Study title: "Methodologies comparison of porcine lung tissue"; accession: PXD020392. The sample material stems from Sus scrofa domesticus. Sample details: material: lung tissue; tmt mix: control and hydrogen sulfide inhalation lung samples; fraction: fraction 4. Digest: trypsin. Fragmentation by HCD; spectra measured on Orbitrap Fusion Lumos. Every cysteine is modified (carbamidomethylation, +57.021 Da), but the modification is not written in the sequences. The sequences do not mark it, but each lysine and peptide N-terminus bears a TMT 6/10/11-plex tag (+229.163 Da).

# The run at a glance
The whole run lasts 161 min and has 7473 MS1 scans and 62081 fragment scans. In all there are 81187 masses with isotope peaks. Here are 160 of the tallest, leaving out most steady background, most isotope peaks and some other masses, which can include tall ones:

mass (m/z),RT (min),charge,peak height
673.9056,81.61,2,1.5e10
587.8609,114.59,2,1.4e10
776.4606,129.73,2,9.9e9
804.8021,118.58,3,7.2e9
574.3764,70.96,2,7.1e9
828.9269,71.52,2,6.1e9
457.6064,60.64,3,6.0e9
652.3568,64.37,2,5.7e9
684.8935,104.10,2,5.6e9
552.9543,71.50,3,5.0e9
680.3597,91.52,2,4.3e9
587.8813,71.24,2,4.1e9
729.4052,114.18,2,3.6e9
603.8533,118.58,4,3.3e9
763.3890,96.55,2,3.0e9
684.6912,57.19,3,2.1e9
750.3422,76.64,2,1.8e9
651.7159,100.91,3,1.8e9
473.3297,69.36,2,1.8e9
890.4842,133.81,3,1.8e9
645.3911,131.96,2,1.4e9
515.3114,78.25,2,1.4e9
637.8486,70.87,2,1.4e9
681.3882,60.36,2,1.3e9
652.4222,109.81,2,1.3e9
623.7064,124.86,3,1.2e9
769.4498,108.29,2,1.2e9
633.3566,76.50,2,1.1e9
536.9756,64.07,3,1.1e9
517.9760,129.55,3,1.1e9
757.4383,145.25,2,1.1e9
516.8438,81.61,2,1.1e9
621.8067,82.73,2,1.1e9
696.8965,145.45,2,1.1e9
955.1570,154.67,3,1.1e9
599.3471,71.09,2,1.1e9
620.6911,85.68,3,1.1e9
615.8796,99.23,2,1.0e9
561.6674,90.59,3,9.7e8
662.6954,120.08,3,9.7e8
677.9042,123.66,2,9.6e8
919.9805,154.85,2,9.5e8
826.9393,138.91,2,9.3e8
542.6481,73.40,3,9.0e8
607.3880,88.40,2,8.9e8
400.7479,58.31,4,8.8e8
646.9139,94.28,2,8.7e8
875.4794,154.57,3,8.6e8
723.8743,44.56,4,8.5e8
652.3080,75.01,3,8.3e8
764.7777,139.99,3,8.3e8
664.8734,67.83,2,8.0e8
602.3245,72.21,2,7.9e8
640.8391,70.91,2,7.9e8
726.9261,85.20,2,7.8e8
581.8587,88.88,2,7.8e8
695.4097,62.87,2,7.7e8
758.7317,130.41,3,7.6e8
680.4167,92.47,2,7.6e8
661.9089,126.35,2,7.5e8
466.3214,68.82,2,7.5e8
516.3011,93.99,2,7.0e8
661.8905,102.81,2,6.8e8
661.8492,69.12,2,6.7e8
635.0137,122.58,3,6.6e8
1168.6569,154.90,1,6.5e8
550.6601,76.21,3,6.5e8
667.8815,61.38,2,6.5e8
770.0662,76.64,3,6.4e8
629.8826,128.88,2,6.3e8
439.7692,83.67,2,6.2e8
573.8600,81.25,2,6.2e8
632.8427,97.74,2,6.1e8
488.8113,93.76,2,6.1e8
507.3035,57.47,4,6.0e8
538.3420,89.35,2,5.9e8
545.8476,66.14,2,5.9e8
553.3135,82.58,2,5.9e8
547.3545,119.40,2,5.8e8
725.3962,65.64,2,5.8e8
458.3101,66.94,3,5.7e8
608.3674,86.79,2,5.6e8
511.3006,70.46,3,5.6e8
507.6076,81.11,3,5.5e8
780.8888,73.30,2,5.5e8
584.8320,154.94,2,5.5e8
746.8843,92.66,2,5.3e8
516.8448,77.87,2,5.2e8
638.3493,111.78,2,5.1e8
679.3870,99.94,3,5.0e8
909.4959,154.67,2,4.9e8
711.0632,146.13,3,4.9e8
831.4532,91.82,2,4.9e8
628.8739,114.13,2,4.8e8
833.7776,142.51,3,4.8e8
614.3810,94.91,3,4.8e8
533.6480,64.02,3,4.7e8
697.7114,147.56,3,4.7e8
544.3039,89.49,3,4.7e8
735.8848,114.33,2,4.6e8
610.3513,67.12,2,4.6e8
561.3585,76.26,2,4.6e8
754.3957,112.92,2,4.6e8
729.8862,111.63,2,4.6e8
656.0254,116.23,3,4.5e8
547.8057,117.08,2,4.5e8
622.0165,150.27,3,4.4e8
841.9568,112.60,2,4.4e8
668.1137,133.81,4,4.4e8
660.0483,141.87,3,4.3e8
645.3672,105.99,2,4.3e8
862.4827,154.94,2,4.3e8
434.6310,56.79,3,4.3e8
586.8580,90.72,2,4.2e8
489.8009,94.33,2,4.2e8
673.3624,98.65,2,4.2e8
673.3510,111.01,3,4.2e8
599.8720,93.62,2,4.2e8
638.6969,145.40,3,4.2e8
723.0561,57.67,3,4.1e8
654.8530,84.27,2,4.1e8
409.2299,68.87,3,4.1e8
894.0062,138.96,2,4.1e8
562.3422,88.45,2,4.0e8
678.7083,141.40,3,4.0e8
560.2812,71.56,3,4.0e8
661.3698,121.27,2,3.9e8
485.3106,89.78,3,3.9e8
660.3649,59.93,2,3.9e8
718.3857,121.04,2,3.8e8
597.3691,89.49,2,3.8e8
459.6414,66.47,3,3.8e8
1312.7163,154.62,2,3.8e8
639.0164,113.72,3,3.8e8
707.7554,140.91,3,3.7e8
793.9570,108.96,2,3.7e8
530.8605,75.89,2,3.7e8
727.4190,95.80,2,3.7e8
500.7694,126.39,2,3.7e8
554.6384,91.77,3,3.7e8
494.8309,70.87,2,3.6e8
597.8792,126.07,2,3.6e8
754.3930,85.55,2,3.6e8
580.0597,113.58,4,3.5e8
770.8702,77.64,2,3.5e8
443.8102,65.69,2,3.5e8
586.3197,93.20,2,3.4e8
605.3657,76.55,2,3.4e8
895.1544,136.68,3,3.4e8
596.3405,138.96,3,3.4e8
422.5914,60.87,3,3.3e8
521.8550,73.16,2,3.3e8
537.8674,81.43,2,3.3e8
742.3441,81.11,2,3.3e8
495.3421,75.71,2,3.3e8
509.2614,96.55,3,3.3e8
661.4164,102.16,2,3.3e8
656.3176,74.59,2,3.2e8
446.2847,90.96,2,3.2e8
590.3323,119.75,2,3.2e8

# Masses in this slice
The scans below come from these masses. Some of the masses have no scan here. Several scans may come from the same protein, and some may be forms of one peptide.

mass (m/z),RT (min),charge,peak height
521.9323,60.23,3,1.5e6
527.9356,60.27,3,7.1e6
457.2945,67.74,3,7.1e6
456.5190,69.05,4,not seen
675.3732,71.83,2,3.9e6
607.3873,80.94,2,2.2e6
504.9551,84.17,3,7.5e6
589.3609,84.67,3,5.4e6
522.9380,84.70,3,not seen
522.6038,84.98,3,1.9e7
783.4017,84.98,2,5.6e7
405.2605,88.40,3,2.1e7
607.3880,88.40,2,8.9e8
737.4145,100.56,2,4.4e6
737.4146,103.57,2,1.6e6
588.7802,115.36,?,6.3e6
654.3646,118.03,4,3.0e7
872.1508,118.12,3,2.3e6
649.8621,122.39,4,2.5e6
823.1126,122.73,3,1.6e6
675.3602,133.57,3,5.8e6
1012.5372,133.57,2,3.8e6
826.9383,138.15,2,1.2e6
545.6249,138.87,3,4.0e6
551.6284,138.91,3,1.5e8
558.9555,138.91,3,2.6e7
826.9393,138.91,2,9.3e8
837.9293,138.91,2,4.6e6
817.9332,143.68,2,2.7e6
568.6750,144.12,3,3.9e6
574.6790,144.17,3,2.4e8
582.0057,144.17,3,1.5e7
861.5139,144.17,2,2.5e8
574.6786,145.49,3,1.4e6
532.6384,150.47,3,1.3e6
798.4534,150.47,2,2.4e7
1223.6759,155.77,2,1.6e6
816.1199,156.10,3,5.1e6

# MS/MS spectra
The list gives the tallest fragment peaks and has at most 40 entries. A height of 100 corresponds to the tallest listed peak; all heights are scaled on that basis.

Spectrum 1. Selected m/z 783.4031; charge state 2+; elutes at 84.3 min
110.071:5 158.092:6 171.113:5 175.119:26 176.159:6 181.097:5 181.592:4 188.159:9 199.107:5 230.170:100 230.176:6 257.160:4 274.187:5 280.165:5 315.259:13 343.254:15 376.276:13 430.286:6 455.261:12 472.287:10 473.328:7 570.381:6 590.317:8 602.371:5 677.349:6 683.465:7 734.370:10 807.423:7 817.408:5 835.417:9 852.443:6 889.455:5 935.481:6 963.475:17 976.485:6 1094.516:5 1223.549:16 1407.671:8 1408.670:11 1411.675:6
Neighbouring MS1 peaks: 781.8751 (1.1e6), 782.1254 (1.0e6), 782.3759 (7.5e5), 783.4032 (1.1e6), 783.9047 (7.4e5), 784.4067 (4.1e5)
Rank 1: ISCSGTQMPTVR (confidence 99%)
Fragment assignments: y1-NH3 = 158.09 | internal PT-CO = 171.11 | y1 = 175.12 | internal PT-H2O = 181.10 | internal PT = 199.11 | cleaved tag = 230.17 | y2-NH3 = 257.16 | y2 = 274.19 | a1 = 315.26 | b1 = 343.25 | b2 = 430.29 | y4-NH3 = 455.26 | y4 = 472.29 | b3 = 590.32 | b4 = 677.35 | b5 = 734.37 | a6 = 807.42 | b6-H2O = 817.41 | b6 = 835.42 | y8 = 889.46 | a7 = 935.48 | b7 = 963.48 | y9 = 976.49 | b8 = 1094.52 | y11 = 1223.55

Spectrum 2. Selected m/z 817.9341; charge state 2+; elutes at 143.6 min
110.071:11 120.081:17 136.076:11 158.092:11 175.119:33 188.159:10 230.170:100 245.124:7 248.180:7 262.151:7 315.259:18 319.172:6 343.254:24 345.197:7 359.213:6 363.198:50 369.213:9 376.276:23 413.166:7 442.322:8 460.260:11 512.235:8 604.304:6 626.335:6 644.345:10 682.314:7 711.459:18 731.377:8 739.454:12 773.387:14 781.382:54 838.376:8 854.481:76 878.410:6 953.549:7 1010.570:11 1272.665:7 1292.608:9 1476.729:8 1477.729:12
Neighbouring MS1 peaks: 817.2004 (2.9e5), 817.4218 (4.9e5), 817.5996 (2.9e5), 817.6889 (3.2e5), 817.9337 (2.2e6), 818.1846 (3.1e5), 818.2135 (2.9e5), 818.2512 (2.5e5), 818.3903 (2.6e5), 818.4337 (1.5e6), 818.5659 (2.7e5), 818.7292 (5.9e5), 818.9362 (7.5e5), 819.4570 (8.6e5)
Rank 1: LVDS[Dehydrated]LDVGFDTSR (confidence 40%); else LVDSLD[Dehydrated]VGFDTSR (confidence 25%); else LVD[Dehydrated]SLDVGFDTSR (confidence 20%)
Positional isomers that this scan does not fully resolve.
Fragment assignments for the first candidate: imm. F = 120.08 | y1-NH3 = 158.09 | y1 = 175.12 | cleaved tag = 230.17 | y2-NH3 = 245.12 | y2 = 262.15 | a1 = 315.26 | b1 = 343.25 | y3 = 363.20 | internal DS[Dehydrated]LD = 413.17 | b2 = 442.32 | y6 = 682.31 | a5 = 711.46 | b5 = 739.45 | y7 = 781.38 | b6 = 854.48 | b7 = 953.55 | b8 = 1010.57 | b10 = 1272.67 | y12 = 1292.61

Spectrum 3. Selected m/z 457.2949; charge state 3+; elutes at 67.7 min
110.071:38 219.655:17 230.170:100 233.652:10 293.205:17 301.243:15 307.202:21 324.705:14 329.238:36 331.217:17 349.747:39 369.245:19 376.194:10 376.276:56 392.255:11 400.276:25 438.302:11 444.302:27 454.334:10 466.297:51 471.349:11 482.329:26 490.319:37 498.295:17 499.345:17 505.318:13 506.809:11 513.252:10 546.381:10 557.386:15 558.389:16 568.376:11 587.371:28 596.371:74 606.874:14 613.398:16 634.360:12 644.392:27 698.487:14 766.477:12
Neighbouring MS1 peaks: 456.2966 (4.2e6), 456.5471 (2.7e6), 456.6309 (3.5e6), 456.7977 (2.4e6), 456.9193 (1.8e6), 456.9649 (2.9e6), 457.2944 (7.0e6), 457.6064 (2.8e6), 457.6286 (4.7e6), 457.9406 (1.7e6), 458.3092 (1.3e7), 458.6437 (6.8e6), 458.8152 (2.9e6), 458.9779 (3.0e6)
Rank 1: RLNIGPNK (confidence 99%)
Fragment assignments: cleaved tag = 230.17 | b3++ = 307.20 | y1 = 376.28 | b5++ = 392.26 | b2-NH3 = 482.33 | y2 = 490.32 | y3 = 587.37 | b3-NH3 = 596.37 | b3 = 613.40 | y4 = 644.39 | b5-NH3 = 766.48

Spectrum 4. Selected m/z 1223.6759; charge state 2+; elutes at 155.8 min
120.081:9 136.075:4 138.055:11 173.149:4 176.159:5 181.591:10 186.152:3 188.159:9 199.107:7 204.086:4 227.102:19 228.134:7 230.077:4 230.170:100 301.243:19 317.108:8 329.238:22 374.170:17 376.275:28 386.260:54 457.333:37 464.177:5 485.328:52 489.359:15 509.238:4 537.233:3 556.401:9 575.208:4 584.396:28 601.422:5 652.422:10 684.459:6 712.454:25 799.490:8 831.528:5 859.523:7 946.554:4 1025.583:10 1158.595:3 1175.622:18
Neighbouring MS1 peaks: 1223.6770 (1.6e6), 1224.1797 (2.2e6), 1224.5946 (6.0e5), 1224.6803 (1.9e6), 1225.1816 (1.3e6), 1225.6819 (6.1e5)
Rank 1: VGVVQFSNDVFPEFYLK (confidence 99%)
Fragment assignments: imm. F = 120.08 | imm. Y = 136.08 | internal PE-CO = 199.11 | internal PE = 227.10 | internal VQ = 228.13 | internal ND = 230.08 | cleaved tag = 230.17 | a1 = 301.24 | internal SND = 317.11 | b1 = 329.24 | internal FPE = 374.17 | y1 = 376.28 | b2 = 386.26 | a3 = 457.33 | internal FSND = 464.18 | b3 = 485.33 | y2 = 489.36 | internal PEFY = 537.23 | a4 = 556.40 | b4 = 584.40 | y3 = 652.42 | a5 = 684.46 | b5 = 712.45 | y4 = 799.49 | a6 = 831.53 | b6 = 859.52 | b7 = 946.55 | y6 = 1025.58 | b9-NH3 = 1158.60 | b9 = 1175.62

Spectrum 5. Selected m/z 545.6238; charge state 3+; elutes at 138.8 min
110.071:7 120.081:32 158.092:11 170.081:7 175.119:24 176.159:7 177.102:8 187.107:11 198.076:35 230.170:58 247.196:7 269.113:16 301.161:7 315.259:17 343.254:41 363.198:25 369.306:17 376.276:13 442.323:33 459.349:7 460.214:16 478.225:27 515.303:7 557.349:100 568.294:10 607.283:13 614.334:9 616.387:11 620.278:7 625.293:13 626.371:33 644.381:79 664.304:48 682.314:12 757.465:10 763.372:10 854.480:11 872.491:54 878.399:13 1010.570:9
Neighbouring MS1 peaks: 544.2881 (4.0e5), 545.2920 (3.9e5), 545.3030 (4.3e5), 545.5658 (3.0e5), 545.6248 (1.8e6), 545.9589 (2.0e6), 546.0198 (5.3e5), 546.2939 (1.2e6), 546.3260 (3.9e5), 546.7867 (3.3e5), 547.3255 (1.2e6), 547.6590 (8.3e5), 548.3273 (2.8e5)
Rank 1: unassigned

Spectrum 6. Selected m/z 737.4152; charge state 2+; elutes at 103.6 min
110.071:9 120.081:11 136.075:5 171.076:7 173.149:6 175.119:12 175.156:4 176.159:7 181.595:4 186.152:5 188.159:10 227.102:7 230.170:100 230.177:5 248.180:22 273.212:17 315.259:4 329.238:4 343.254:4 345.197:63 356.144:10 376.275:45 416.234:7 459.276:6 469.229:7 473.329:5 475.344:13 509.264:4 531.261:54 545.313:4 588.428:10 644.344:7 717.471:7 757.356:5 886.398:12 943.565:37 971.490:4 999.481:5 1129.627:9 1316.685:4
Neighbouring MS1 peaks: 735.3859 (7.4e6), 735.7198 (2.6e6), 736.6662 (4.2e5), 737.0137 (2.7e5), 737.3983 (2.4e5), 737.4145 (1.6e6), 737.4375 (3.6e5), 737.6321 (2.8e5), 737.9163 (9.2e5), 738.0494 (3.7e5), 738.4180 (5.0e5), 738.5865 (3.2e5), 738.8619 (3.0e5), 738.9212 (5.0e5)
Rank 1: N[Deamidated]ADPEELVK (confidence 99%)
Fragment assignments: internal PE = 227.10 | cleaved tag = 230.17 | b1 = 345.20 | internal PEE = 356.14 | y1 = 376.28 | b2 = 416.23 | internal PEEL = 469.23 | y2 = 475.34 | b3 = 531.26 | y3 = 588.43 | y4 = 717.47 | b5 = 757.36 | b6 = 886.40 | y6 = 943.57 | a7 = 971.49 | b7 = 999.48 | y8 = 1129.63

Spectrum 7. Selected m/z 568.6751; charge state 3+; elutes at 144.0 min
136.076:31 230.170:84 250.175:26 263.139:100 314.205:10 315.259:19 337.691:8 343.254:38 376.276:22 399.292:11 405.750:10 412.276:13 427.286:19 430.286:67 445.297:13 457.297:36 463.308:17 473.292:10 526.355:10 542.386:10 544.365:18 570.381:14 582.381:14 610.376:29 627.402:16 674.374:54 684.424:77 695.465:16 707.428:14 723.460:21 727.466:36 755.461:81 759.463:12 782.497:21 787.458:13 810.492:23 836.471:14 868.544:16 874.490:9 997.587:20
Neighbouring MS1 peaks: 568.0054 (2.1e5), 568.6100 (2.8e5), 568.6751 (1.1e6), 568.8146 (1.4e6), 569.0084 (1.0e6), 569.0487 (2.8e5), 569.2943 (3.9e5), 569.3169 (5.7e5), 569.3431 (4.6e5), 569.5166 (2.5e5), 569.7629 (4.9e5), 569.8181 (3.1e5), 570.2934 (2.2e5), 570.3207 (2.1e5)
Rank 1: INIGGALEYVS[Dehydrated]K (confidence 90%)
Fragment assignments: imm. Y = 136.08 | cleaved tag = 230.17 | internal YV = 263.14 | a1 = 315.26 | b1 = 343.25 | y1 = 376.28 | y2-H2O = 427.29 | y2 = 445.30 | b2 = 457.30 | y3-H2O = 526.36 | a3 = 542.39 | y3 = 544.37 | b3 = 570.38 | b4-NH3 = 610.38 | b4 = 627.40 | b5 = 684.42 | y4 = 707.43 | a6 = 727.47 | b6 = 755.46 | y5 = 836.47 | b7 = 868.54 | b8 = 997.59

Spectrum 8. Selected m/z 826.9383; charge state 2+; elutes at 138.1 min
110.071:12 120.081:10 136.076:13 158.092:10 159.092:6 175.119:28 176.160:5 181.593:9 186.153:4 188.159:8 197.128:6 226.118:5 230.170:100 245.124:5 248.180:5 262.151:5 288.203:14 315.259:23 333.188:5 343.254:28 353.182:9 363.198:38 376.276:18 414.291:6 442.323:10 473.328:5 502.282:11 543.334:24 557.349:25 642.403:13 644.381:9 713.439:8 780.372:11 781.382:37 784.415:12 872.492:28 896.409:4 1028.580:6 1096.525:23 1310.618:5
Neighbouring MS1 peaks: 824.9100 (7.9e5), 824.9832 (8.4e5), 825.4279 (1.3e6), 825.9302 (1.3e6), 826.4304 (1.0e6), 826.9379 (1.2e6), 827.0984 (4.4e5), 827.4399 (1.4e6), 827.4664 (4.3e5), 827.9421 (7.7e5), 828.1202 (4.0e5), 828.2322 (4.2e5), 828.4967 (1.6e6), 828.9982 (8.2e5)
Rank 1: LVDSLDVGFDTSR (confidence 99%)
Fragment assignments: imm. F = 120.08 | y1-NH3 = 158.09 | y1 = 175.12 | cleaved tag = 230.17 | y2-NH3 = 245.12 | y2 = 262.15 | a1 = 315.26 | b1 = 343.25 | y3 = 363.20 | b2 = 442.32 | b3 = 557.35 | b4 = 644.38 | y7 = 781.38 | b6 = 872.49 | y8 = 896.41 | b8 = 1028.58 | y10 = 1096.53 | y12 = 1310.62

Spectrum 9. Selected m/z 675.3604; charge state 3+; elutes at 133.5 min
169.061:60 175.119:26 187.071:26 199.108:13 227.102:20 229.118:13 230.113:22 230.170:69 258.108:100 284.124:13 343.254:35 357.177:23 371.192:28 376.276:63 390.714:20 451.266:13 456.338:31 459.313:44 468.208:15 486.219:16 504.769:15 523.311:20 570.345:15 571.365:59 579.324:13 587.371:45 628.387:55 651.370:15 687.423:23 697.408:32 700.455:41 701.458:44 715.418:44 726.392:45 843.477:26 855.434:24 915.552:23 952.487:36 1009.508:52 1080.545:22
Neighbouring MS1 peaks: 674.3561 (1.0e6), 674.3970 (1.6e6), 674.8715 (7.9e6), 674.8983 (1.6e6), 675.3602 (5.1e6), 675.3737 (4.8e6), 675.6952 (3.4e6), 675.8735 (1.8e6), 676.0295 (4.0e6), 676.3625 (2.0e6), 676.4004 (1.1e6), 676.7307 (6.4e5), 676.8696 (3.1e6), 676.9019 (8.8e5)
Rank 1: LIDGSQTAGPEFQYIR (confidence 99%)
Fragment assignments: y1 = 175.12 | internal TAG = 230.11 | cleaved tag = 230.17 | internal GPE = 284.12 | b1 = 343.25 | y3 = 451.27 | b2 = 456.34 | b3 = 571.37 | y4 = 579.32 | b4 = 628.39 | a5 = 687.42 | b5-H2O = 697.41 | b5 = 715.42 | y5 = 726.39 | b6 = 843.48 | y6 = 855.43 | y7 = 952.49 | y8 = 1009.51 | y9 = 1080.55

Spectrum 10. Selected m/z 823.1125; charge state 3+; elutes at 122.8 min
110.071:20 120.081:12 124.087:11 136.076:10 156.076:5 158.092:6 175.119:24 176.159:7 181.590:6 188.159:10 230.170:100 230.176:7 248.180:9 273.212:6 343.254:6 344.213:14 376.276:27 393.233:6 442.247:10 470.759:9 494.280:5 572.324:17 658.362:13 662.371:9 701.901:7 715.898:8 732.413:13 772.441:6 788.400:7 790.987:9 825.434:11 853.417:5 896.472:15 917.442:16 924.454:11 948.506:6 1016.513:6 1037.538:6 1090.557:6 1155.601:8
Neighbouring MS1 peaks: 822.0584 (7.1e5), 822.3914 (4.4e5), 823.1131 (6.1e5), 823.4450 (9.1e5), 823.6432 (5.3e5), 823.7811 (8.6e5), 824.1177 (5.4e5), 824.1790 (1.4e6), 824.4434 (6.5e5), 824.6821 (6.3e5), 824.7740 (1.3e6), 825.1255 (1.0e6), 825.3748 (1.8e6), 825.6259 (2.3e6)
Rank 1: NIDSEEVGKIASNSATAFR (confidence 99%)
Fragment assignments: imm. F = 120.08 | y1-NH3 = 158.09 | y1 = 175.12 | cleaved tag = 230.17 | b1 = 344.21 | b3 = 572.32 | b9++ = 715.90 | b10++ = 772.44 | b5 = 788.40 | y8 = 853.42 | y15-NH3++ = 896.47 | b6 = 917.44 | y9 = 924.45 | y16++ = 948.51 | b7 = 1016.51 | y10 = 1037.54

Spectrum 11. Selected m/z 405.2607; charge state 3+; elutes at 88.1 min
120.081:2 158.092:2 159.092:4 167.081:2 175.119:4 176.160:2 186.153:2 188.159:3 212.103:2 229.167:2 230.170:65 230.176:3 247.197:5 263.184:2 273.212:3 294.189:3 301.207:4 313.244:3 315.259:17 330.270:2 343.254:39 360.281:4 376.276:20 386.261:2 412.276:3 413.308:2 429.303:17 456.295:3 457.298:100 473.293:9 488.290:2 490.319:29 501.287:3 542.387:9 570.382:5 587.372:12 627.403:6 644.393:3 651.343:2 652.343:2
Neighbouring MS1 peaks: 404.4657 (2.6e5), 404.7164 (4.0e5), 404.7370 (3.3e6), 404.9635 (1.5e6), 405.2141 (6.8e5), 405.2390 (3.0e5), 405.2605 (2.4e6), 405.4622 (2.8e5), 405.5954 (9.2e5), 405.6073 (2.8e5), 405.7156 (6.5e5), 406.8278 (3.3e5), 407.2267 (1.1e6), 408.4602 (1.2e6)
Compared with scan 3, the neutral mass is about 156.10 Da lighter. The peaks in common include that scan's y1, y2, y3 and y4. Shifted by that mass: that scan's b3 to 457.30 (b2 here).
Rank 1: LNIGPNK (confidence 99%)
Fragment assignments: internal PN = 212.10 | cleaved tag = 230.17 | y3++ = 294.19 | a1 = 315.26 | b1 = 343.25 | y1 = 376.28 | a2 = 429.30 | b2 = 457.30 | y2-NH3 = 473.29 | y2 = 490.32 | a3 = 542.39 | b3 = 570.38 | y3 = 587.37 | b4 = 627.40 | y4 = 644.39

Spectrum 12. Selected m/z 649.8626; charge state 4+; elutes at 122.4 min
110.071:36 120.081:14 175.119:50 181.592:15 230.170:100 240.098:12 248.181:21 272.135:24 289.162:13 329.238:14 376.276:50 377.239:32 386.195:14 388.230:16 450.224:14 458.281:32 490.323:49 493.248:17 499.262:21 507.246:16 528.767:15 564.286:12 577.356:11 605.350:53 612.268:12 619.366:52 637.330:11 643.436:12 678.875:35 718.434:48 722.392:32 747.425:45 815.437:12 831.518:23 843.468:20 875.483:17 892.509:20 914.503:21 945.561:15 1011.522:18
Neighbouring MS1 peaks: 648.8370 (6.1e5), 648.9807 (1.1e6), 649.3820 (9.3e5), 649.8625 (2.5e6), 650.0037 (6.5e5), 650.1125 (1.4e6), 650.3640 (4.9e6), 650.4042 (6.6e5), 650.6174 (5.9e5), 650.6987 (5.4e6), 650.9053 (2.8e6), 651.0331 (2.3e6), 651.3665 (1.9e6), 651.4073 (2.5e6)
Rank 1: VEFLLNAHSS[Dehydrated]KDEVQNAVR (confidence 55%); else VEFLLNAHSSKD[Dehydrated]EVQNAVR (confidence 25%)
Positional isomers that this scan does not fully resolve.
Fragment assignments for the first candidate: imm. H = 110.07 | imm. F = 120.08 | y1 = 175.12 | cleaved tag = 230.17 | b1 = 329.24 | b2 = 458.28 | a3 = 577.36 | b3 = 605.35 | y10++ = 678.88 | b4 = 718.43 | y11++ = 722.39 | y7 = 815.44 | b5 = 831.52 | b6 = 945.56

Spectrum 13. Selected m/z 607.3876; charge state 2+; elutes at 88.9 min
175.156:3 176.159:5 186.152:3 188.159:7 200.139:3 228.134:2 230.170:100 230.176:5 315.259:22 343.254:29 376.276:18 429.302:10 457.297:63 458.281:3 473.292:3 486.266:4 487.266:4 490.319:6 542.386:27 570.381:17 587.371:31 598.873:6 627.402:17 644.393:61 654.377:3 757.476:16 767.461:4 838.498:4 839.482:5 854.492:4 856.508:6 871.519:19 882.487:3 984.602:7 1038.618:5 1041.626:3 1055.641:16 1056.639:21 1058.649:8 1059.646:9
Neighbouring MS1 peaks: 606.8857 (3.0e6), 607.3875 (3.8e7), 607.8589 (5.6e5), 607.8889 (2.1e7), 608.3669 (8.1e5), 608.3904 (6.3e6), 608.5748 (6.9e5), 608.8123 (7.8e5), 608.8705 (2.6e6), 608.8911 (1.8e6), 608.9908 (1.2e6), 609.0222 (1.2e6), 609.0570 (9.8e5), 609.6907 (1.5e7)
The same neutral mass as scan 11, in a different charge state. Recurring here: that scan's b1, b2, b3, b4, y1, y2, y3 and y4.
Rank 1: LNIGPNK (confidence 99%)
Fragment assignments: internal NI-CO = 200.14 | internal NI = 228.13 | cleaved tag = 230.17 | a1 = 315.26 | b1 = 343.25 | y1 = 376.28 | a2 = 429.30 | b2 = 457.30 | y2-NH3 = 473.29 | y2 = 490.32 | a3 = 542.39 | b3 = 570.38 | y3 = 587.37 | parent-NH3++ = 598.87 | b4 = 627.40 | y4 = 644.39 | y5 = 757.48 | b6 = 838.50 | y6-NH3 = 854.49 | y6 = 871.52

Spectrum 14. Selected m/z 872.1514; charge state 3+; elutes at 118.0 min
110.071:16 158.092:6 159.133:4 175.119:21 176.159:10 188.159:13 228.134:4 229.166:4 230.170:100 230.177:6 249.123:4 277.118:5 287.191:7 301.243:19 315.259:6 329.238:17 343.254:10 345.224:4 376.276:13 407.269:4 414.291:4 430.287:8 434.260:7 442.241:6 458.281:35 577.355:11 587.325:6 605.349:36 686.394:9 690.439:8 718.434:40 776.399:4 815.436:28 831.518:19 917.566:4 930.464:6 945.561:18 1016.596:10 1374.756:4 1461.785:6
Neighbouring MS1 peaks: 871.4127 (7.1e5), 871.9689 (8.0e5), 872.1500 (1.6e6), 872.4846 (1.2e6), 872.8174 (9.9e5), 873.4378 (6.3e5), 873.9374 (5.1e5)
Rank 1: VEFLLNAHSSKDEVQNAVR (confidence 99%)
Fragment assignments: imm. H = 110.07 | y1-NH3 = 158.09 | y1 = 175.12 | internal LN = 228.13 | cleaved tag = 230.17 | internal EF-CO = 249.12 | internal EF = 277.12 | a1 = 301.24 | b1 = 329.24 | y3 = 345.22 | a2 = 430.29 | y4-NH3 = 442.24 | b2 = 458.28 | a3 = 577.36 | y5 = 587.33 | b3 = 605.35 | y6 = 686.39 | a4 = 690.44 | b4 = 718.43 | y7 = 815.44 | b5 = 831.52 | a6 = 917.57 | y8 = 930.46 | b6 = 945.56 | b7 = 1016.60 | y10 = 1374.76 | y11 = 1461.79

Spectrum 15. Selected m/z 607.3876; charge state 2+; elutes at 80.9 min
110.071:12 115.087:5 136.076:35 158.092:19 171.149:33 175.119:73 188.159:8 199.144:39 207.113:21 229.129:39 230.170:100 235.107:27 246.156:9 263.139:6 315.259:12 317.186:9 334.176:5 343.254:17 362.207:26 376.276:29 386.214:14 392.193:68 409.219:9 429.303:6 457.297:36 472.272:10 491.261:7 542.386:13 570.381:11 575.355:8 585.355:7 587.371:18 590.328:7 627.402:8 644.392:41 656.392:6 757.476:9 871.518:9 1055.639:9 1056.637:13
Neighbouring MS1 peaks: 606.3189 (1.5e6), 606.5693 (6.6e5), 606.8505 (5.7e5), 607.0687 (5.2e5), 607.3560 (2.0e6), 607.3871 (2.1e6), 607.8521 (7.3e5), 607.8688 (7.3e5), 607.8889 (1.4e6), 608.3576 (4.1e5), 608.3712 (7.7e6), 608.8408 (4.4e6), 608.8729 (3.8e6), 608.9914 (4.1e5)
The same precursor as scan 13, but 8 min earlier. The peaks in common include that scan's b2, b3, b4, y1, y3, y4, y5 and y6.
Rank 1: LNIGPNK (confidence 99%)
Fragment assignments: cleaved tag = 230.17 | a1 = 315.26 | b1 = 343.25 | y1 = 376.28 | a2 = 429.30 | b2 = 457.30 | a3 = 542.39 | b3 = 570.38 | y3 = 587.37 | b4 = 627.40 | y4 = 644.39 | y5 = 757.48 | y6 = 871.52

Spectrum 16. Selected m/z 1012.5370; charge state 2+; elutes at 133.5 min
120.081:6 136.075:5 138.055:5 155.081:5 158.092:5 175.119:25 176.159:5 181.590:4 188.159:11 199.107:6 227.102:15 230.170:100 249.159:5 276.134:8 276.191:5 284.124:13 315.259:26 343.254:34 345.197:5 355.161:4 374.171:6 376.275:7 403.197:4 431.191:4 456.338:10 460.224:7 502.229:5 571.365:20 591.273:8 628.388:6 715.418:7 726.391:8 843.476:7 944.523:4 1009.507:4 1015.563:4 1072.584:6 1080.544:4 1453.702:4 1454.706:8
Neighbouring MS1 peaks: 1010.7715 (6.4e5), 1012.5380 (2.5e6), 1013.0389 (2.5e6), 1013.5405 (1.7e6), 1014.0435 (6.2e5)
The same neutral mass as scan 9, at another charge and at about the same time. The peaks in common include scan 9's b3, b4, b5, b6, y1, y5, y8 and y9.
Rank 1: LIDGSQTAGPEFQYIR (confidence 99%)
Fragment assignments: imm. F = 120.08 | imm. Y = 136.08 | internal GP = 155.08 | y1-NH3 = 158.09 | y1 = 175.12 | internal PE-CO = 199.11 | internal PE = 227.10 | cleaved tag = 230.17 | internal FQ = 276.13 | internal GPE = 284.12 | a1 = 315.26 | b1 = 343.25 | internal AGPE = 355.16 | internal PEF = 374.17 | internal GPEF = 431.19 | b2 = 456.34 | internal PEFQ = 502.23 | b3 = 571.37 | b4 = 628.39 | b5 = 715.42 | y5 = 726.39 | b6 = 843.48 | b7 = 944.52 | y8 = 1009.51 | b8 = 1015.56 | b9 = 1072.58 | y9 = 1080.54 | y13 = 1453.70 | y13 iso1 = 1454.71

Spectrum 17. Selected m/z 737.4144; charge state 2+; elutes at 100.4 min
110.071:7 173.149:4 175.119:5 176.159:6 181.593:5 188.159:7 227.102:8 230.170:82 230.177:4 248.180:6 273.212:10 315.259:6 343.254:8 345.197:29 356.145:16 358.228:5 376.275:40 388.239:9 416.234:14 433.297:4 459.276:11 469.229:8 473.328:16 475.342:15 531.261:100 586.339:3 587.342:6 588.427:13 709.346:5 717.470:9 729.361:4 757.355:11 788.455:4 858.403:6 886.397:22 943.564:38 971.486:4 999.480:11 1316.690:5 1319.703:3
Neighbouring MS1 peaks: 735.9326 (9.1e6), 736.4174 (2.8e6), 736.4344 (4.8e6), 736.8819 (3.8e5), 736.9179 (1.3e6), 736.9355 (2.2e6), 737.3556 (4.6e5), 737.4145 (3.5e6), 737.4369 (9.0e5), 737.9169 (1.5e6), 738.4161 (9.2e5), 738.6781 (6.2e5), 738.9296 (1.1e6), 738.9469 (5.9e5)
The same precursor as scan 6, but 3 min earlier. Shared peaks include that scan's b5, b6, b7, y1, y2, y3, y4 and y6.
Rank 1: N[Deamidated]ADPEELVK (confidence 99%)
Fragment assignments: internal PE = 227.10 | cleaved tag = 230.17 | b1 = 345.20 | internal PEE = 356.15 | y1 = 376.28 | a2 = 388.24 | b2 = 416.23 | internal PEEL = 469.23 | y2 = 475.34 | b3 = 531.26 | y3 = 588.43 | y4 = 717.47 | a5 = 729.36 | b5 = 757.36 | a6 = 858.40 | b6 = 886.40 | y6 = 943.56 | a7 = 971.49 | b7 = 999.48

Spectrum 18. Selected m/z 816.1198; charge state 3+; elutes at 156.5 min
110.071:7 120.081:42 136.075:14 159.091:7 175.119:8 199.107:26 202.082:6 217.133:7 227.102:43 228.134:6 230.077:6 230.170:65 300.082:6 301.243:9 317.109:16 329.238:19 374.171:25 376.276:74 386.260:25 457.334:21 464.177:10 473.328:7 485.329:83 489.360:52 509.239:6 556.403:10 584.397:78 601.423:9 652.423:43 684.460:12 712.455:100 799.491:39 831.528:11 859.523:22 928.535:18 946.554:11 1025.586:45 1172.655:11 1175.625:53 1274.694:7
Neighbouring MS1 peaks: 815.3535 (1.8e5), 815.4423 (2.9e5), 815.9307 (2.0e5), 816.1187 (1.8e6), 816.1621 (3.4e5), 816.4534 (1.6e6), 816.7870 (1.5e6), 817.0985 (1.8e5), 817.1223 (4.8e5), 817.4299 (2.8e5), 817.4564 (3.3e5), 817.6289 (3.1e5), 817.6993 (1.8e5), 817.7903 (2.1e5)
The same neutral mass as scan 4, in a different charge state. The peaks in common include that scan's b6, b7, b9, y1, y2, y3, y4 and y6.
Rank 1: VGVVQFSNDVFPEFYLK (confidence 99%)
Fragment assignments: imm. F = 120.08 | imm. Y = 136.08 | internal PE-CO = 199.11 | internal SN = 202.08 | internal PE = 227.10 | internal VQ = 228.13 | internal ND = 230.08 | cleaved tag = 230.17 | a1 = 301.24 | internal SND = 317.11 | b1 = 329.24 | internal FPE = 374.17 | y1 = 376.28 | b2 = 386.26 | a3 = 457.33 | internal FSND = 464.18 | b3 = 485.33 | y2 = 489.36 | a4 = 556.40 | b4 = 584.40 | y3 = 652.42 | a5 = 684.46 | b5 = 712.46 | y4 = 799.49 | a6 = 831.53 | b6 = 859.52 | y5 = 928.54 | b7 = 946.55 | y6 = 1025.59 | y7 = 1172.66 | b9 = 1175.63 | b10 = 1274.69

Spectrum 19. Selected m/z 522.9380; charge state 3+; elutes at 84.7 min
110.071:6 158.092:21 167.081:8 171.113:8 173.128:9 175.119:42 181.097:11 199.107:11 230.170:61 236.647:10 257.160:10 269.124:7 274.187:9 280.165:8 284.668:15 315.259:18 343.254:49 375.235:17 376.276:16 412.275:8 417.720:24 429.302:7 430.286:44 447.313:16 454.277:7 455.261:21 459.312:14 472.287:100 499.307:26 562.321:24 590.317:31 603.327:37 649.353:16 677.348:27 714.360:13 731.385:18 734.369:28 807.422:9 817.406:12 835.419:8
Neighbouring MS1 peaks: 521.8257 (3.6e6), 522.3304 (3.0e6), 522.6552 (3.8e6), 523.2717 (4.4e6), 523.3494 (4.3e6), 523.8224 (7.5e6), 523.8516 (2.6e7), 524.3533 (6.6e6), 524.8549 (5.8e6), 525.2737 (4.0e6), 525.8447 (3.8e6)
Rank 1: ISCSGTQMPTVR via the M+1 peak (confidence 99%)
Fragment assignments: y1-NH3 = 158.09 | internal PT-CO = 171.11 | y1 = 175.12 | internal PT-H2O = 181.10 | internal PT = 199.11 | cleaved tag = 230.17 | y4++ = 236.65 | y2-NH3 = 257.16 | y2 = 274.19 | a1 = 315.26 | b1 = 343.25 | y3 = 375.24 | b2-H2O = 412.28 | b2 = 430.29 | y4-H2O = 454.28 | y4-NH3 = 455.26 | y4 = 472.29 | a3 = 562.32 | b3 = 590.32 | y5 = 603.33 | a4 = 649.35 | b4 = 677.35 | y6-NH3 = 714.36 | y6 = 731.39 | b5 = 734.37 | a6 = 807.42 | b6-H2O = 817.41 | b6 = 835.42

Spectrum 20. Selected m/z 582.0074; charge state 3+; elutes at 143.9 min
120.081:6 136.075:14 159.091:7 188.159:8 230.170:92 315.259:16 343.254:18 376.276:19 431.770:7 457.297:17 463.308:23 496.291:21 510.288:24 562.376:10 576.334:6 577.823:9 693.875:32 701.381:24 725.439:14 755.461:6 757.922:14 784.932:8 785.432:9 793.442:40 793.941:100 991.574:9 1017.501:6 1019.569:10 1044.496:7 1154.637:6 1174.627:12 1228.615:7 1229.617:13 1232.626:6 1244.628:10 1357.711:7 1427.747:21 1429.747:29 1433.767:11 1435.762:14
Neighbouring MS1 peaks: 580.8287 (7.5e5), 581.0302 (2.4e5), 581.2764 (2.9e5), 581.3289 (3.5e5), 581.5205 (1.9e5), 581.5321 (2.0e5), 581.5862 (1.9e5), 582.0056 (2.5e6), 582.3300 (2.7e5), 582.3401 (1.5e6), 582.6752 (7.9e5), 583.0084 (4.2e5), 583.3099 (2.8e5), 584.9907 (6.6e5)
Against scan 7, the neutral mass is about 40.00 Da heavier. The peaks in common include scan 7's b1, b2, b6 and y1.
Rank 1: INIGGALEYVSK + a sodium ion in place of a proton (+21.982 Da) (site open) (confidence 90%)
Fragment assignments: imm. Y = 136.08 | cleaved tag = 230.17 | a1 = 315.26 | b1 = 343.25 | y1 = 376.28 | b2 = 457.30 | y2 = 463.31 | y3 = 562.38 | parent-NH3+++ = 576.33 | y11++ = 701.38 | y4 = 725.44 | b6 = 755.46 | a8 = 991.57 | b8 = 1019.57 | y9 = 1174.63

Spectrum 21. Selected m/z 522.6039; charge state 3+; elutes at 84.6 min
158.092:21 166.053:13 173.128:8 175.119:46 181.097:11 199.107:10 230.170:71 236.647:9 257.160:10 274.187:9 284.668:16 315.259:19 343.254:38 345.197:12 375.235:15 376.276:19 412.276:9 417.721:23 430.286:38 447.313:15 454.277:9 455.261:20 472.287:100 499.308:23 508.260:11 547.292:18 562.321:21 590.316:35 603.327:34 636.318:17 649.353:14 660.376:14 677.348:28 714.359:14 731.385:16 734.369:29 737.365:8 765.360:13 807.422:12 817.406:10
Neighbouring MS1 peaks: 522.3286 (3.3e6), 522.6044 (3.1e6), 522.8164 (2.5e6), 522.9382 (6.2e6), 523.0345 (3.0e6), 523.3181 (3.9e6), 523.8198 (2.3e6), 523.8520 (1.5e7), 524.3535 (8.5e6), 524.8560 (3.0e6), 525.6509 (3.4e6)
Same neutral mass as scan 1, in a different charge state and at about the same time. The peaks in common include that scan's b1, b2, b3, b4, b5, y1, y2 and y4.
Rank 1: ISCSGTQMPTVR (confidence 99%)
Fragment assignments: y1-NH3 = 158.09 | y1 = 175.12 | internal PT-H2O = 181.10 | internal PT = 199.11 | cleaved tag = 230.17 | y4++ = 236.65 | y2-NH3 = 257.16 | y2 = 274.19 | a1 = 315.26 | b1 = 343.25 | y3 = 375.24 | b2-H2O = 412.28 | b2 = 430.29 | y4-H2O = 454.28 | y4-NH3 = 455.26 | y4 = 472.29 | a3 = 562.32 | b3 = 590.32 | y5 = 603.33 | a4 = 649.35 | b4 = 677.35 | y6-NH3 = 714.36 | y6 = 731.39 | b5 = 734.37 | b6-H2O = 817.41

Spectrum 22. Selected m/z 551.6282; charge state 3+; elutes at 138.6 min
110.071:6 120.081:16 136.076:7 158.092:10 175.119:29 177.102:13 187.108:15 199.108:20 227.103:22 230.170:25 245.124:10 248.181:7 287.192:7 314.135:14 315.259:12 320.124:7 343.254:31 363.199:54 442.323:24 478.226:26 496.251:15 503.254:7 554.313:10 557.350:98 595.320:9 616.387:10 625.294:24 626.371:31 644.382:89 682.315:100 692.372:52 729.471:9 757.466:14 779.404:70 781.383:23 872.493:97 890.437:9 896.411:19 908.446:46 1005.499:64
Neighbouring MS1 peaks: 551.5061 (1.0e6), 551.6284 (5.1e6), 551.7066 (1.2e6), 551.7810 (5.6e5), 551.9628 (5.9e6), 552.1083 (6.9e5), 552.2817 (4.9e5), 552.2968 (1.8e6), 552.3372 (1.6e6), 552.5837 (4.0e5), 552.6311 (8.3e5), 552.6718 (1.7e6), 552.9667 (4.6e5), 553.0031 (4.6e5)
Same neutral mass as scan 8, at another charge and at about the same time. Recurring here: that scan's b2, b3, b4, b6, y1, y3, y7 and y8.
Rank 1: LVDSLDVGFDTSR (confidence 99%)
Fragment assignments: imm. F = 120.08 | y1-NH3 = 158.09 | y1 = 175.12 | cleaved tag = 230.17 | y2-NH3 = 245.12 | a1 = 315.26 | internal GFD = 320.12 | b1 = 343.25 | y3 = 363.20 | b2 = 442.32 | y4 = 478.23 | b3 = 557.35 | a4 = 616.39 | y5 = 625.29 | b4-H2O = 626.37 | b4 = 644.38 | y6 = 682.32 | a5 = 729.47 | b5 = 757.47 | y7 = 781.38 | b6 = 872.49 | y8 = 896.41

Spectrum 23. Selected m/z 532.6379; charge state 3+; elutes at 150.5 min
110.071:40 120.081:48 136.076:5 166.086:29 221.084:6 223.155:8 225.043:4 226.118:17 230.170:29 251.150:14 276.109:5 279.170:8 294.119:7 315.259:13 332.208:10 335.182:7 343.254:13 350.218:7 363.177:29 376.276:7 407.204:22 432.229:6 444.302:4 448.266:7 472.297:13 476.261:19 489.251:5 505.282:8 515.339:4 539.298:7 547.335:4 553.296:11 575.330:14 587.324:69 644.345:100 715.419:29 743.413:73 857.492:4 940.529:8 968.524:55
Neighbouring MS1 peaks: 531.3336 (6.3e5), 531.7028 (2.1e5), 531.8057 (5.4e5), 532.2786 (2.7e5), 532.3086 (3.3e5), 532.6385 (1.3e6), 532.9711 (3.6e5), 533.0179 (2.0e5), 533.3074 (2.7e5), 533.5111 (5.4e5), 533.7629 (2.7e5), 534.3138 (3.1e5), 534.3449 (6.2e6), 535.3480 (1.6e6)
Rank 1: IEDGVPQHLVLF (confidence 99%)
Fragment assignments: imm. H = 110.07 | imm. F = 120.08 | y1 = 166.09 | internal HL-CO = 223.16 | internal PQ = 226.12 | cleaved tag = 230.17 | internal HL = 251.15 | y2 = 279.17 | a1 = 315.26 | b1 = 343.25 | internal HLV = 350.22 | internal PQH = 363.18 | a2 = 444.30 | b2 = 472.30 | internal PQHL = 476.26 | b8++ = 553.30 | internal PQHLV = 575.33 | b3 = 587.32 | b4 = 644.35 | a5 = 715.42 | b5 = 743.41 | a7 = 940.53 | b7 = 968.52

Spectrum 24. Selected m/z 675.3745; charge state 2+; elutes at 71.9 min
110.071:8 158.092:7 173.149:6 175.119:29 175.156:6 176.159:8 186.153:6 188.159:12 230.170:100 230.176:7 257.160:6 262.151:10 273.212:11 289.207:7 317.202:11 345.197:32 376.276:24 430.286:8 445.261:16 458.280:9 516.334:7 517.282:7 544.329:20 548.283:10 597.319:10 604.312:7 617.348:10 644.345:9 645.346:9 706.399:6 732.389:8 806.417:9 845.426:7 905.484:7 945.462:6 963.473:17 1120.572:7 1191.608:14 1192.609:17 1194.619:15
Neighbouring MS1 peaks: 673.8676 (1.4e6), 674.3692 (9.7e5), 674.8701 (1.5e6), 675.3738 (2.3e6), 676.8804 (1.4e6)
Rank 1: SQVMGSSGIVR (confidence 99%)
Fragment assignments: y1-NH3 = 158.09 | y1 = 175.12 | cleaved tag = 230.17 | y2-NH3 = 257.16 | a1 = 289.21 | b1 = 317.20 | b2 = 445.26 | a3 = 516.33 | y10++ = 517.28 | b3 = 544.33 | b5 = 732.39 | y8 = 806.42 | y9 = 905.48 | b8-H2O = 945.46 | b8 = 963.47

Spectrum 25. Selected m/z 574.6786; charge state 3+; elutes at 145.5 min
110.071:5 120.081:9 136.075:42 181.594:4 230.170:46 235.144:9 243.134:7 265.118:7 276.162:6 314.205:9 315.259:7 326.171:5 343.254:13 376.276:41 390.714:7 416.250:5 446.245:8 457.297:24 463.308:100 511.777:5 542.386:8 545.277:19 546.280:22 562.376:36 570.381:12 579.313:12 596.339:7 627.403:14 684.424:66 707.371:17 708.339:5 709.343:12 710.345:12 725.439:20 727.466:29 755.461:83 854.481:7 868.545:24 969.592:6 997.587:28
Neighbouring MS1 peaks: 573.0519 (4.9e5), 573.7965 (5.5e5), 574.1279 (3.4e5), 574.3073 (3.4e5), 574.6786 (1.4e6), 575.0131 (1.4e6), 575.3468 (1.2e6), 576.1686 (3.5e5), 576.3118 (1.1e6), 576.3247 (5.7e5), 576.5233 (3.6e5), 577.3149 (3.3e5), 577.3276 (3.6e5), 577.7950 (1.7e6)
Relative to scan 7, the neutral mass is about 18.01 Da heavier. The peaks in common include that scan's b2, b3, b4, b5, b6, b7, b8 and y1. Shifted by that mass: that scan's y2 to 463.31, y3 to 562.38, y4 to 725.44, y5 to 854.48.
Rank 1: INIGGALEYVSK (confidence 99%)
Fragment assignments: imm. Y = 136.08 | cleaved tag = 230.17 | internal LE = 243.13 | a1 = 315.26 | b1 = 343.25 | y1 = 376.28 | b2 = 457.30 | y2 = 463.31 | a3 = 542.39 | y3 = 562.38 | b3 = 570.38 | b4 = 627.40 | b5 = 684.42 | y4 = 725.44 | a6 = 727.47 | b6 = 755.46 | y5 = 854.48 | b7 = 868.55 | a8 = 969.59 | b8 = 997.59

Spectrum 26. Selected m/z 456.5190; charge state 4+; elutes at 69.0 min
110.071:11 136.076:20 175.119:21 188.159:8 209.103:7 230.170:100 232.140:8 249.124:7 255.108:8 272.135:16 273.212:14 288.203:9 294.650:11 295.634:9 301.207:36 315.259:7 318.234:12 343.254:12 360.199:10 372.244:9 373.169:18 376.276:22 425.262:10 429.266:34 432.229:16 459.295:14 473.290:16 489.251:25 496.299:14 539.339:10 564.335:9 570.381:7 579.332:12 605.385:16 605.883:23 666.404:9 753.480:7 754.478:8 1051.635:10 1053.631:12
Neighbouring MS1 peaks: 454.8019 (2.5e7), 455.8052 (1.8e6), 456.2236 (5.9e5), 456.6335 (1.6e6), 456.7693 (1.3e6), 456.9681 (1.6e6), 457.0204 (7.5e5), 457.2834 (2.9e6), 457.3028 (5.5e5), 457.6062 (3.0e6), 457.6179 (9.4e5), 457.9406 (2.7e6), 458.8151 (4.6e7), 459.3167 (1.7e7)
Rank 1: SDGVKPDGIAHIR (confidence 99%)
Fragment assignments: imm. H = 110.07 | y1 = 175.12 | cleaved tag = 230.17 | y2 = 288.20 | y3 = 425.26 | b2 = 432.23 | b5++ = 473.29 | b3 = 489.25 | y4 = 496.30 | b7++ = 579.33 | y6 = 666.40

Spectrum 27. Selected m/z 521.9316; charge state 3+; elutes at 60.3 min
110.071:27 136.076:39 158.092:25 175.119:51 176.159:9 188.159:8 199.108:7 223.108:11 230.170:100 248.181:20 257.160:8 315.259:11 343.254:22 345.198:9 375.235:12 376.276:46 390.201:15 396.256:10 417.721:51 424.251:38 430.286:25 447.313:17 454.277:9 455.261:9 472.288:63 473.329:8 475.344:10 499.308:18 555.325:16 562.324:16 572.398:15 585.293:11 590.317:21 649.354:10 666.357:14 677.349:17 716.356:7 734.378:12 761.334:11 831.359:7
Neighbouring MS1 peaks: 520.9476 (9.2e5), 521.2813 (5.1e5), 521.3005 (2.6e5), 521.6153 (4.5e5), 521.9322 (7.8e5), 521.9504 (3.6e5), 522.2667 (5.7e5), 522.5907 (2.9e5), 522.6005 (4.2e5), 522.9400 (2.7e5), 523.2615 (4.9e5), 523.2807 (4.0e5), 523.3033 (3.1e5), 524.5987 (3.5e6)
Rank 1: not identified

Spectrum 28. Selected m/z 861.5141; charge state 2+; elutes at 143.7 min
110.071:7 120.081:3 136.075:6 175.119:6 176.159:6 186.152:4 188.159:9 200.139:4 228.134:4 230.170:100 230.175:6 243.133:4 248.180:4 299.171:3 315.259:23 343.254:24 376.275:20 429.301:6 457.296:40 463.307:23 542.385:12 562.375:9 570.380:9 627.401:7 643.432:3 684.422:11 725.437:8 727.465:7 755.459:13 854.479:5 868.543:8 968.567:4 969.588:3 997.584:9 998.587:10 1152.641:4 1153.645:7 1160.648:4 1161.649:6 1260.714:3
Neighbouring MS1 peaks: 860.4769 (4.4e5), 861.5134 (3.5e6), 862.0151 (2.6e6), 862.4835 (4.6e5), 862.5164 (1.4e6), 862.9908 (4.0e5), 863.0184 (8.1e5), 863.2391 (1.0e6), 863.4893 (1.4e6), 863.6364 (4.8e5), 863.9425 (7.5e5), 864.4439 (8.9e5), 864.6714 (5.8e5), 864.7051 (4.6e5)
Same neutral mass as scan 25, in a different charge state, but 2 min earlier. Recurring here: that scan's b6, b7, b8, y1, y2, y3, y4 and y5.
Rank 1: INIGGALEYVSK (confidence 99%)
Fragment assignments: imm. Y = 136.08 | internal NI-CO = 200.14 | internal NI = 228.13 | cleaved tag = 230.17 | internal LE = 243.13 | internal IGGA = 299.17 | a1 = 315.26 | b1 = 343.25 | y1 = 376.28 | a2 = 429.30 | b2 = 457.30 | y2 = 463.31 | a3 = 542.39 | y3 = 562.38 | b3 = 570.38 | b4 = 627.40 | b5 = 684.42 | y4 = 725.44 | a6 = 727.47 | b6 = 755.46 | y5 = 854.48 | b7 = 868.54 | a8 = 969.59 | b8 = 997.58 | b8 iso1 = 998.59 | y9 = 1152.64 | b9 = 1160.65

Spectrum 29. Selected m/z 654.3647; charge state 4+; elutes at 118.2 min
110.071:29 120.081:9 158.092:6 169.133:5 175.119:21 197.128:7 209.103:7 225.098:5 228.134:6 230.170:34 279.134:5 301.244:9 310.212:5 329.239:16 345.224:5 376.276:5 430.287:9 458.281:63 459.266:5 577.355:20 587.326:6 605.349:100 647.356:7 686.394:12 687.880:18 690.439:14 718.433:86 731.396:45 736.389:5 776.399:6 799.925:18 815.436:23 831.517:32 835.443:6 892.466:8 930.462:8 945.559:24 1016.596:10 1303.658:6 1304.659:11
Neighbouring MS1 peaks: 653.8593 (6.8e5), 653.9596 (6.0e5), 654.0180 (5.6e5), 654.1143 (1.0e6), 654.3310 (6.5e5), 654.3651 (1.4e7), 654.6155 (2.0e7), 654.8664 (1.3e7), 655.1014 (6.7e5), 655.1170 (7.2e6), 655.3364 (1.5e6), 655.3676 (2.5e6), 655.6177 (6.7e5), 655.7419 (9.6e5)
The same neutral mass as scan 14, at another charge and at about the same time. The peaks in common include scan 14's b6, b7, y1, y3, y5, y6, y7 and y8.
Rank 1: VEFLLNAHSSKDEVQNAVR (confidence 99%)
Fragment assignments: imm. H = 110.07 | imm. F = 120.08 | y1-NH3 = 158.09 | y1 = 175.12 | internal AH = 209.10 | internal HS = 225.10 | internal LN = 228.13 | cleaved tag = 230.17 | a1 = 301.24 | b1 = 329.24 | y3 = 345.22 | a2 = 430.29 | b2 = 458.28 | y4 = 459.27 | a3 = 577.36 | y5 = 587.33 | b3 = 605.35 | internal SSKD = 647.36 | y6 = 686.39 | y10++ = 687.88 | a4 = 690.44 | b4 = 718.43 | y11++ = 731.40 | y12++ = 799.93 | y7 = 815.44 | b5 = 831.52 | y13++ = 835.44 | y14++ = 892.47 | y8 = 930.46 | b6 = 945.56 | b7 = 1016.60

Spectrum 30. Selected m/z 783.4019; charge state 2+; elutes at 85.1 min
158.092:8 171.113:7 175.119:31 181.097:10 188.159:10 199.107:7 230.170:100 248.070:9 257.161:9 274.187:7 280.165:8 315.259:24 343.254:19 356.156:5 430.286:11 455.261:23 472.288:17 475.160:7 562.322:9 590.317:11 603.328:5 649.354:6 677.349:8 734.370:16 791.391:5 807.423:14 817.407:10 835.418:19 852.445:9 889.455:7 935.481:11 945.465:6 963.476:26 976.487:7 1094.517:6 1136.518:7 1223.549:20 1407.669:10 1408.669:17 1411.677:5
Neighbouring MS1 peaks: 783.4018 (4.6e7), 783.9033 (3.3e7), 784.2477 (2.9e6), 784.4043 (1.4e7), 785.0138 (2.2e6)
Same neutral mass as scan 21, in a different charge state and at about the same time. The peaks in common include scan 21's b2, b3, b4, b5, y1, y2, y4 and y5.
Rank 1: ISCSGTQMPTVR (confidence 99%)
Fragment assignments: y1-NH3 = 158.09 | internal PT-CO = 171.11 | y1 = 175.12 | internal PT-H2O = 181.10 | internal PT = 199.11 | cleaved tag = 230.17 | internal SC = 248.07 | y2-NH3 = 257.16 | y2 = 274.19 | a1 = 315.26 | b1 = 343.25 | b2 = 430.29 | y4-NH3 = 455.26 | y4 = 472.29 | a3 = 562.32 | b3 = 590.32 | y5 = 603.33 | a4 = 649.35 | b4 = 677.35 | b5 = 734.37 | a6 = 807.42 | b6-H2O = 817.41 | b6 = 835.42 | y8 = 889.46 | a7 = 935.48 | b7-H2O = 945.47 | b7 = 963.48 | y9 = 976.49 | b8 = 1094.52 | y10 = 1136.52 | y11 = 1223.55

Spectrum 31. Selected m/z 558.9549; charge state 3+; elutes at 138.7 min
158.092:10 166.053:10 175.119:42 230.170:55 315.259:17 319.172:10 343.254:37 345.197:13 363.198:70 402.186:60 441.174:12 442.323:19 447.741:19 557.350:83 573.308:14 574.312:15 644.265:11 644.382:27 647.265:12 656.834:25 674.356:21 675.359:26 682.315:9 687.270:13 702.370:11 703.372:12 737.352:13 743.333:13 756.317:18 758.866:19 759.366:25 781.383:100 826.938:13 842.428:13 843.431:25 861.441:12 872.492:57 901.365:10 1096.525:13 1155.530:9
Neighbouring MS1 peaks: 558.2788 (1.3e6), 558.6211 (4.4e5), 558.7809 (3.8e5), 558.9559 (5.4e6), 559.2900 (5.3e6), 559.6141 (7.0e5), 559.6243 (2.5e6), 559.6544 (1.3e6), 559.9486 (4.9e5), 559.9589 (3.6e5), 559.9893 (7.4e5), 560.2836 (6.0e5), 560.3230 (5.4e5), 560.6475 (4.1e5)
Compared with scan 22, the neutral mass is about 21.98 Da heavier. The peaks in common include that scan's b1, b2, b3, b4, y1, y3, y6 and y7.
Rank 1: LVDSLDVGFDTSR with a sodium ion in place of a proton (+21.982 Da) (unlocalised) (confidence 90%)
Fragment assignments: y1-NH3 = 158.09 | y1 = 175.12 | cleaved tag = 230.17 | a1 = 315.26 | b1 = 343.25 | y3 = 363.20 | internal D[Cation:Na]VGF = 441.17 | b2 = 442.32 | b3 = 557.35 | b4 = 644.38 | y6 = 682.32 | y7 = 781.38 | y8-NH3 = 901.37

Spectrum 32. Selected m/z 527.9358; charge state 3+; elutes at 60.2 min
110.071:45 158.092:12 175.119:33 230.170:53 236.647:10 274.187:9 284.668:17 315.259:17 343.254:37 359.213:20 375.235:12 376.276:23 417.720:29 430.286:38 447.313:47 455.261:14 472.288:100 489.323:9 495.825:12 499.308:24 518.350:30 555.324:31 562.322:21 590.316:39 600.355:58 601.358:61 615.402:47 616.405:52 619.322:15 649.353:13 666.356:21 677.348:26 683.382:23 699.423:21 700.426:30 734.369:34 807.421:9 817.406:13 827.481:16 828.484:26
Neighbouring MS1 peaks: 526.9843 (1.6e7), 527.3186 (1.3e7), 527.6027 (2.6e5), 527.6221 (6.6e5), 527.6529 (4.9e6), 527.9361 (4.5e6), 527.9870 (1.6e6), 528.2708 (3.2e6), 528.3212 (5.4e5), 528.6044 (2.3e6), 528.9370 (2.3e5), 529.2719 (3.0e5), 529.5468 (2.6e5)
Against scan 1, the neutral mass is about 15.99 Da heavier. Shared peaks include that scan's b1, b2, b3, b4, b5, y1, y2 and y4.
Rank 1: ISCSGTQM[Oxidation]PTVR (confidence 99%)
Fragment assignments: y1-NH3 = 158.09 | y1 = 175.12 | cleaved tag = 230.17 | y4++ = 236.65 | y2 = 274.19 | a1 = 315.26 | b1 = 343.25 | y3 = 375.24 | b2 = 430.29 | y4-NH3 = 455.26 | y4 = 472.29 | y5-CH4SO = 555.32 | a3 = 562.32 | b3 = 590.32 | y5 = 619.32 | a4 = 649.35 | b4 = 677.35 | y6-CH4SO = 683.38 | b5 = 734.37 | b6-H2O = 817.41

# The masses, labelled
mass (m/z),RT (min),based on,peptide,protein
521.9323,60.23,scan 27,no label,-
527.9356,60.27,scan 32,ISCSGTQM[Oxidation]PTVR,COL6A3
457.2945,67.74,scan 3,RLNIGPNK,COL6A3
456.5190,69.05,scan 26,SDGVKPDGIAHIR,COL6A3
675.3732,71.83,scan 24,SQVMGSSGIVR,COL6A3
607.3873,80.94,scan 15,LNIGPNK,COL6A3
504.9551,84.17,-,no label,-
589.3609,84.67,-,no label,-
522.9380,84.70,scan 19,ISCSGTQMPTVR via the M+1 peak,COL6A3
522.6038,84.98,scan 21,ISCSGTQMPTVR,COL6A3
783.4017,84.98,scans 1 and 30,ISCSGTQMPTVR,COL6A3
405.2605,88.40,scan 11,LNIGPNK,COL6A3
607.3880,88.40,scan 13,LNIGPNK,COL6A3
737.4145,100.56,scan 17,N[Deamidated]ADPEELVK,COL6A3
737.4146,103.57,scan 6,N[Deamidated]ADPEELVK,COL6A3
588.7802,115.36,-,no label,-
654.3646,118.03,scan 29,VEFLLNAHSSKDEVQNAVR,COL6A3
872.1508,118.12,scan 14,VEFLLNAHSSKDEVQNAVR,COL6A3
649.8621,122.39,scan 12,VEFLLNAHSS[Dehydrated]KDEVQNAVR (site uncertain),COL6A3
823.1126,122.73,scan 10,NIDSEEVGKIASNSATAFR,COL6A3
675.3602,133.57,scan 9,LIDGSQTAGPEFQYIR,COL6A3
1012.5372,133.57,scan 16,LIDGSQTAGPEFQYIR,COL6A3
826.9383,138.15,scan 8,LVDSLDVGFDTSR,COL6A3
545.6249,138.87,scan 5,no label,-
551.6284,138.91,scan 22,LVDSLDVGFDTSR,COL6A3
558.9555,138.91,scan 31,LVDSLDVGFDTSR + a sodium ion in place of a proton (+21.982 Da) (site open),COL6A3
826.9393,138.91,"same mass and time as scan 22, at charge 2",LVDSLDVGFDTSR,COL6A3
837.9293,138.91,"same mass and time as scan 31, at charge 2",LVDSLDVGFDTSR with a sodium ion in place of a proton (+21.982 Da) (unlocalised),COL6A3
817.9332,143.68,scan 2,LVDS[Dehydrated]LDVGFDTSR (site uncertain),COL6A3
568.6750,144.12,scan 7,INIGGALEYVS[Dehydrated]K,COL6A3
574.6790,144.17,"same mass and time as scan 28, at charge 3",INIGGALEYVSK,COL6A3
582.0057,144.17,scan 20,"INIGGALEYVSK plus a sodium ion in place of a proton (+21.982 Da), site not determined",COL6A3
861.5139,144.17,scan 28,INIGGALEYVSK,COL6A3
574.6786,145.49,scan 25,INIGGALEYVSK,COL6A3
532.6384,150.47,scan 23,IEDGVPQHLVLF,COL6A3
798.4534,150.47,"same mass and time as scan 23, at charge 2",IEDGVPQHLVLF,COL6A3
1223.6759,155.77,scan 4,VGVVQFSNDVFPEFYLK,COL6A3
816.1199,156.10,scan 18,VGVVQFSNDVFPEFYLK,COL6A3

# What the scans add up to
- Scans 1, 2, 3, 4, 6, 7, 8, 9, 10, 11, 12, 13, 14, 15, 16, 17, 18, 19, 20, 21, 22, 23, 24, 25, 26, 28, 29, 30, 31 and 32: 13 peptides of Collagen alpha-3(VI) chain (COL6A3, A0A8D0XST9). These scans cover residues 1236-1251, 1257-1269, 1281-1299, 1309-1320, 1371-1379, 1443-1455, 1464-1471, 1474-1490, 1535-1546, 1559-1569, 1779-1797 and 1874-1885 of its 3191 residues.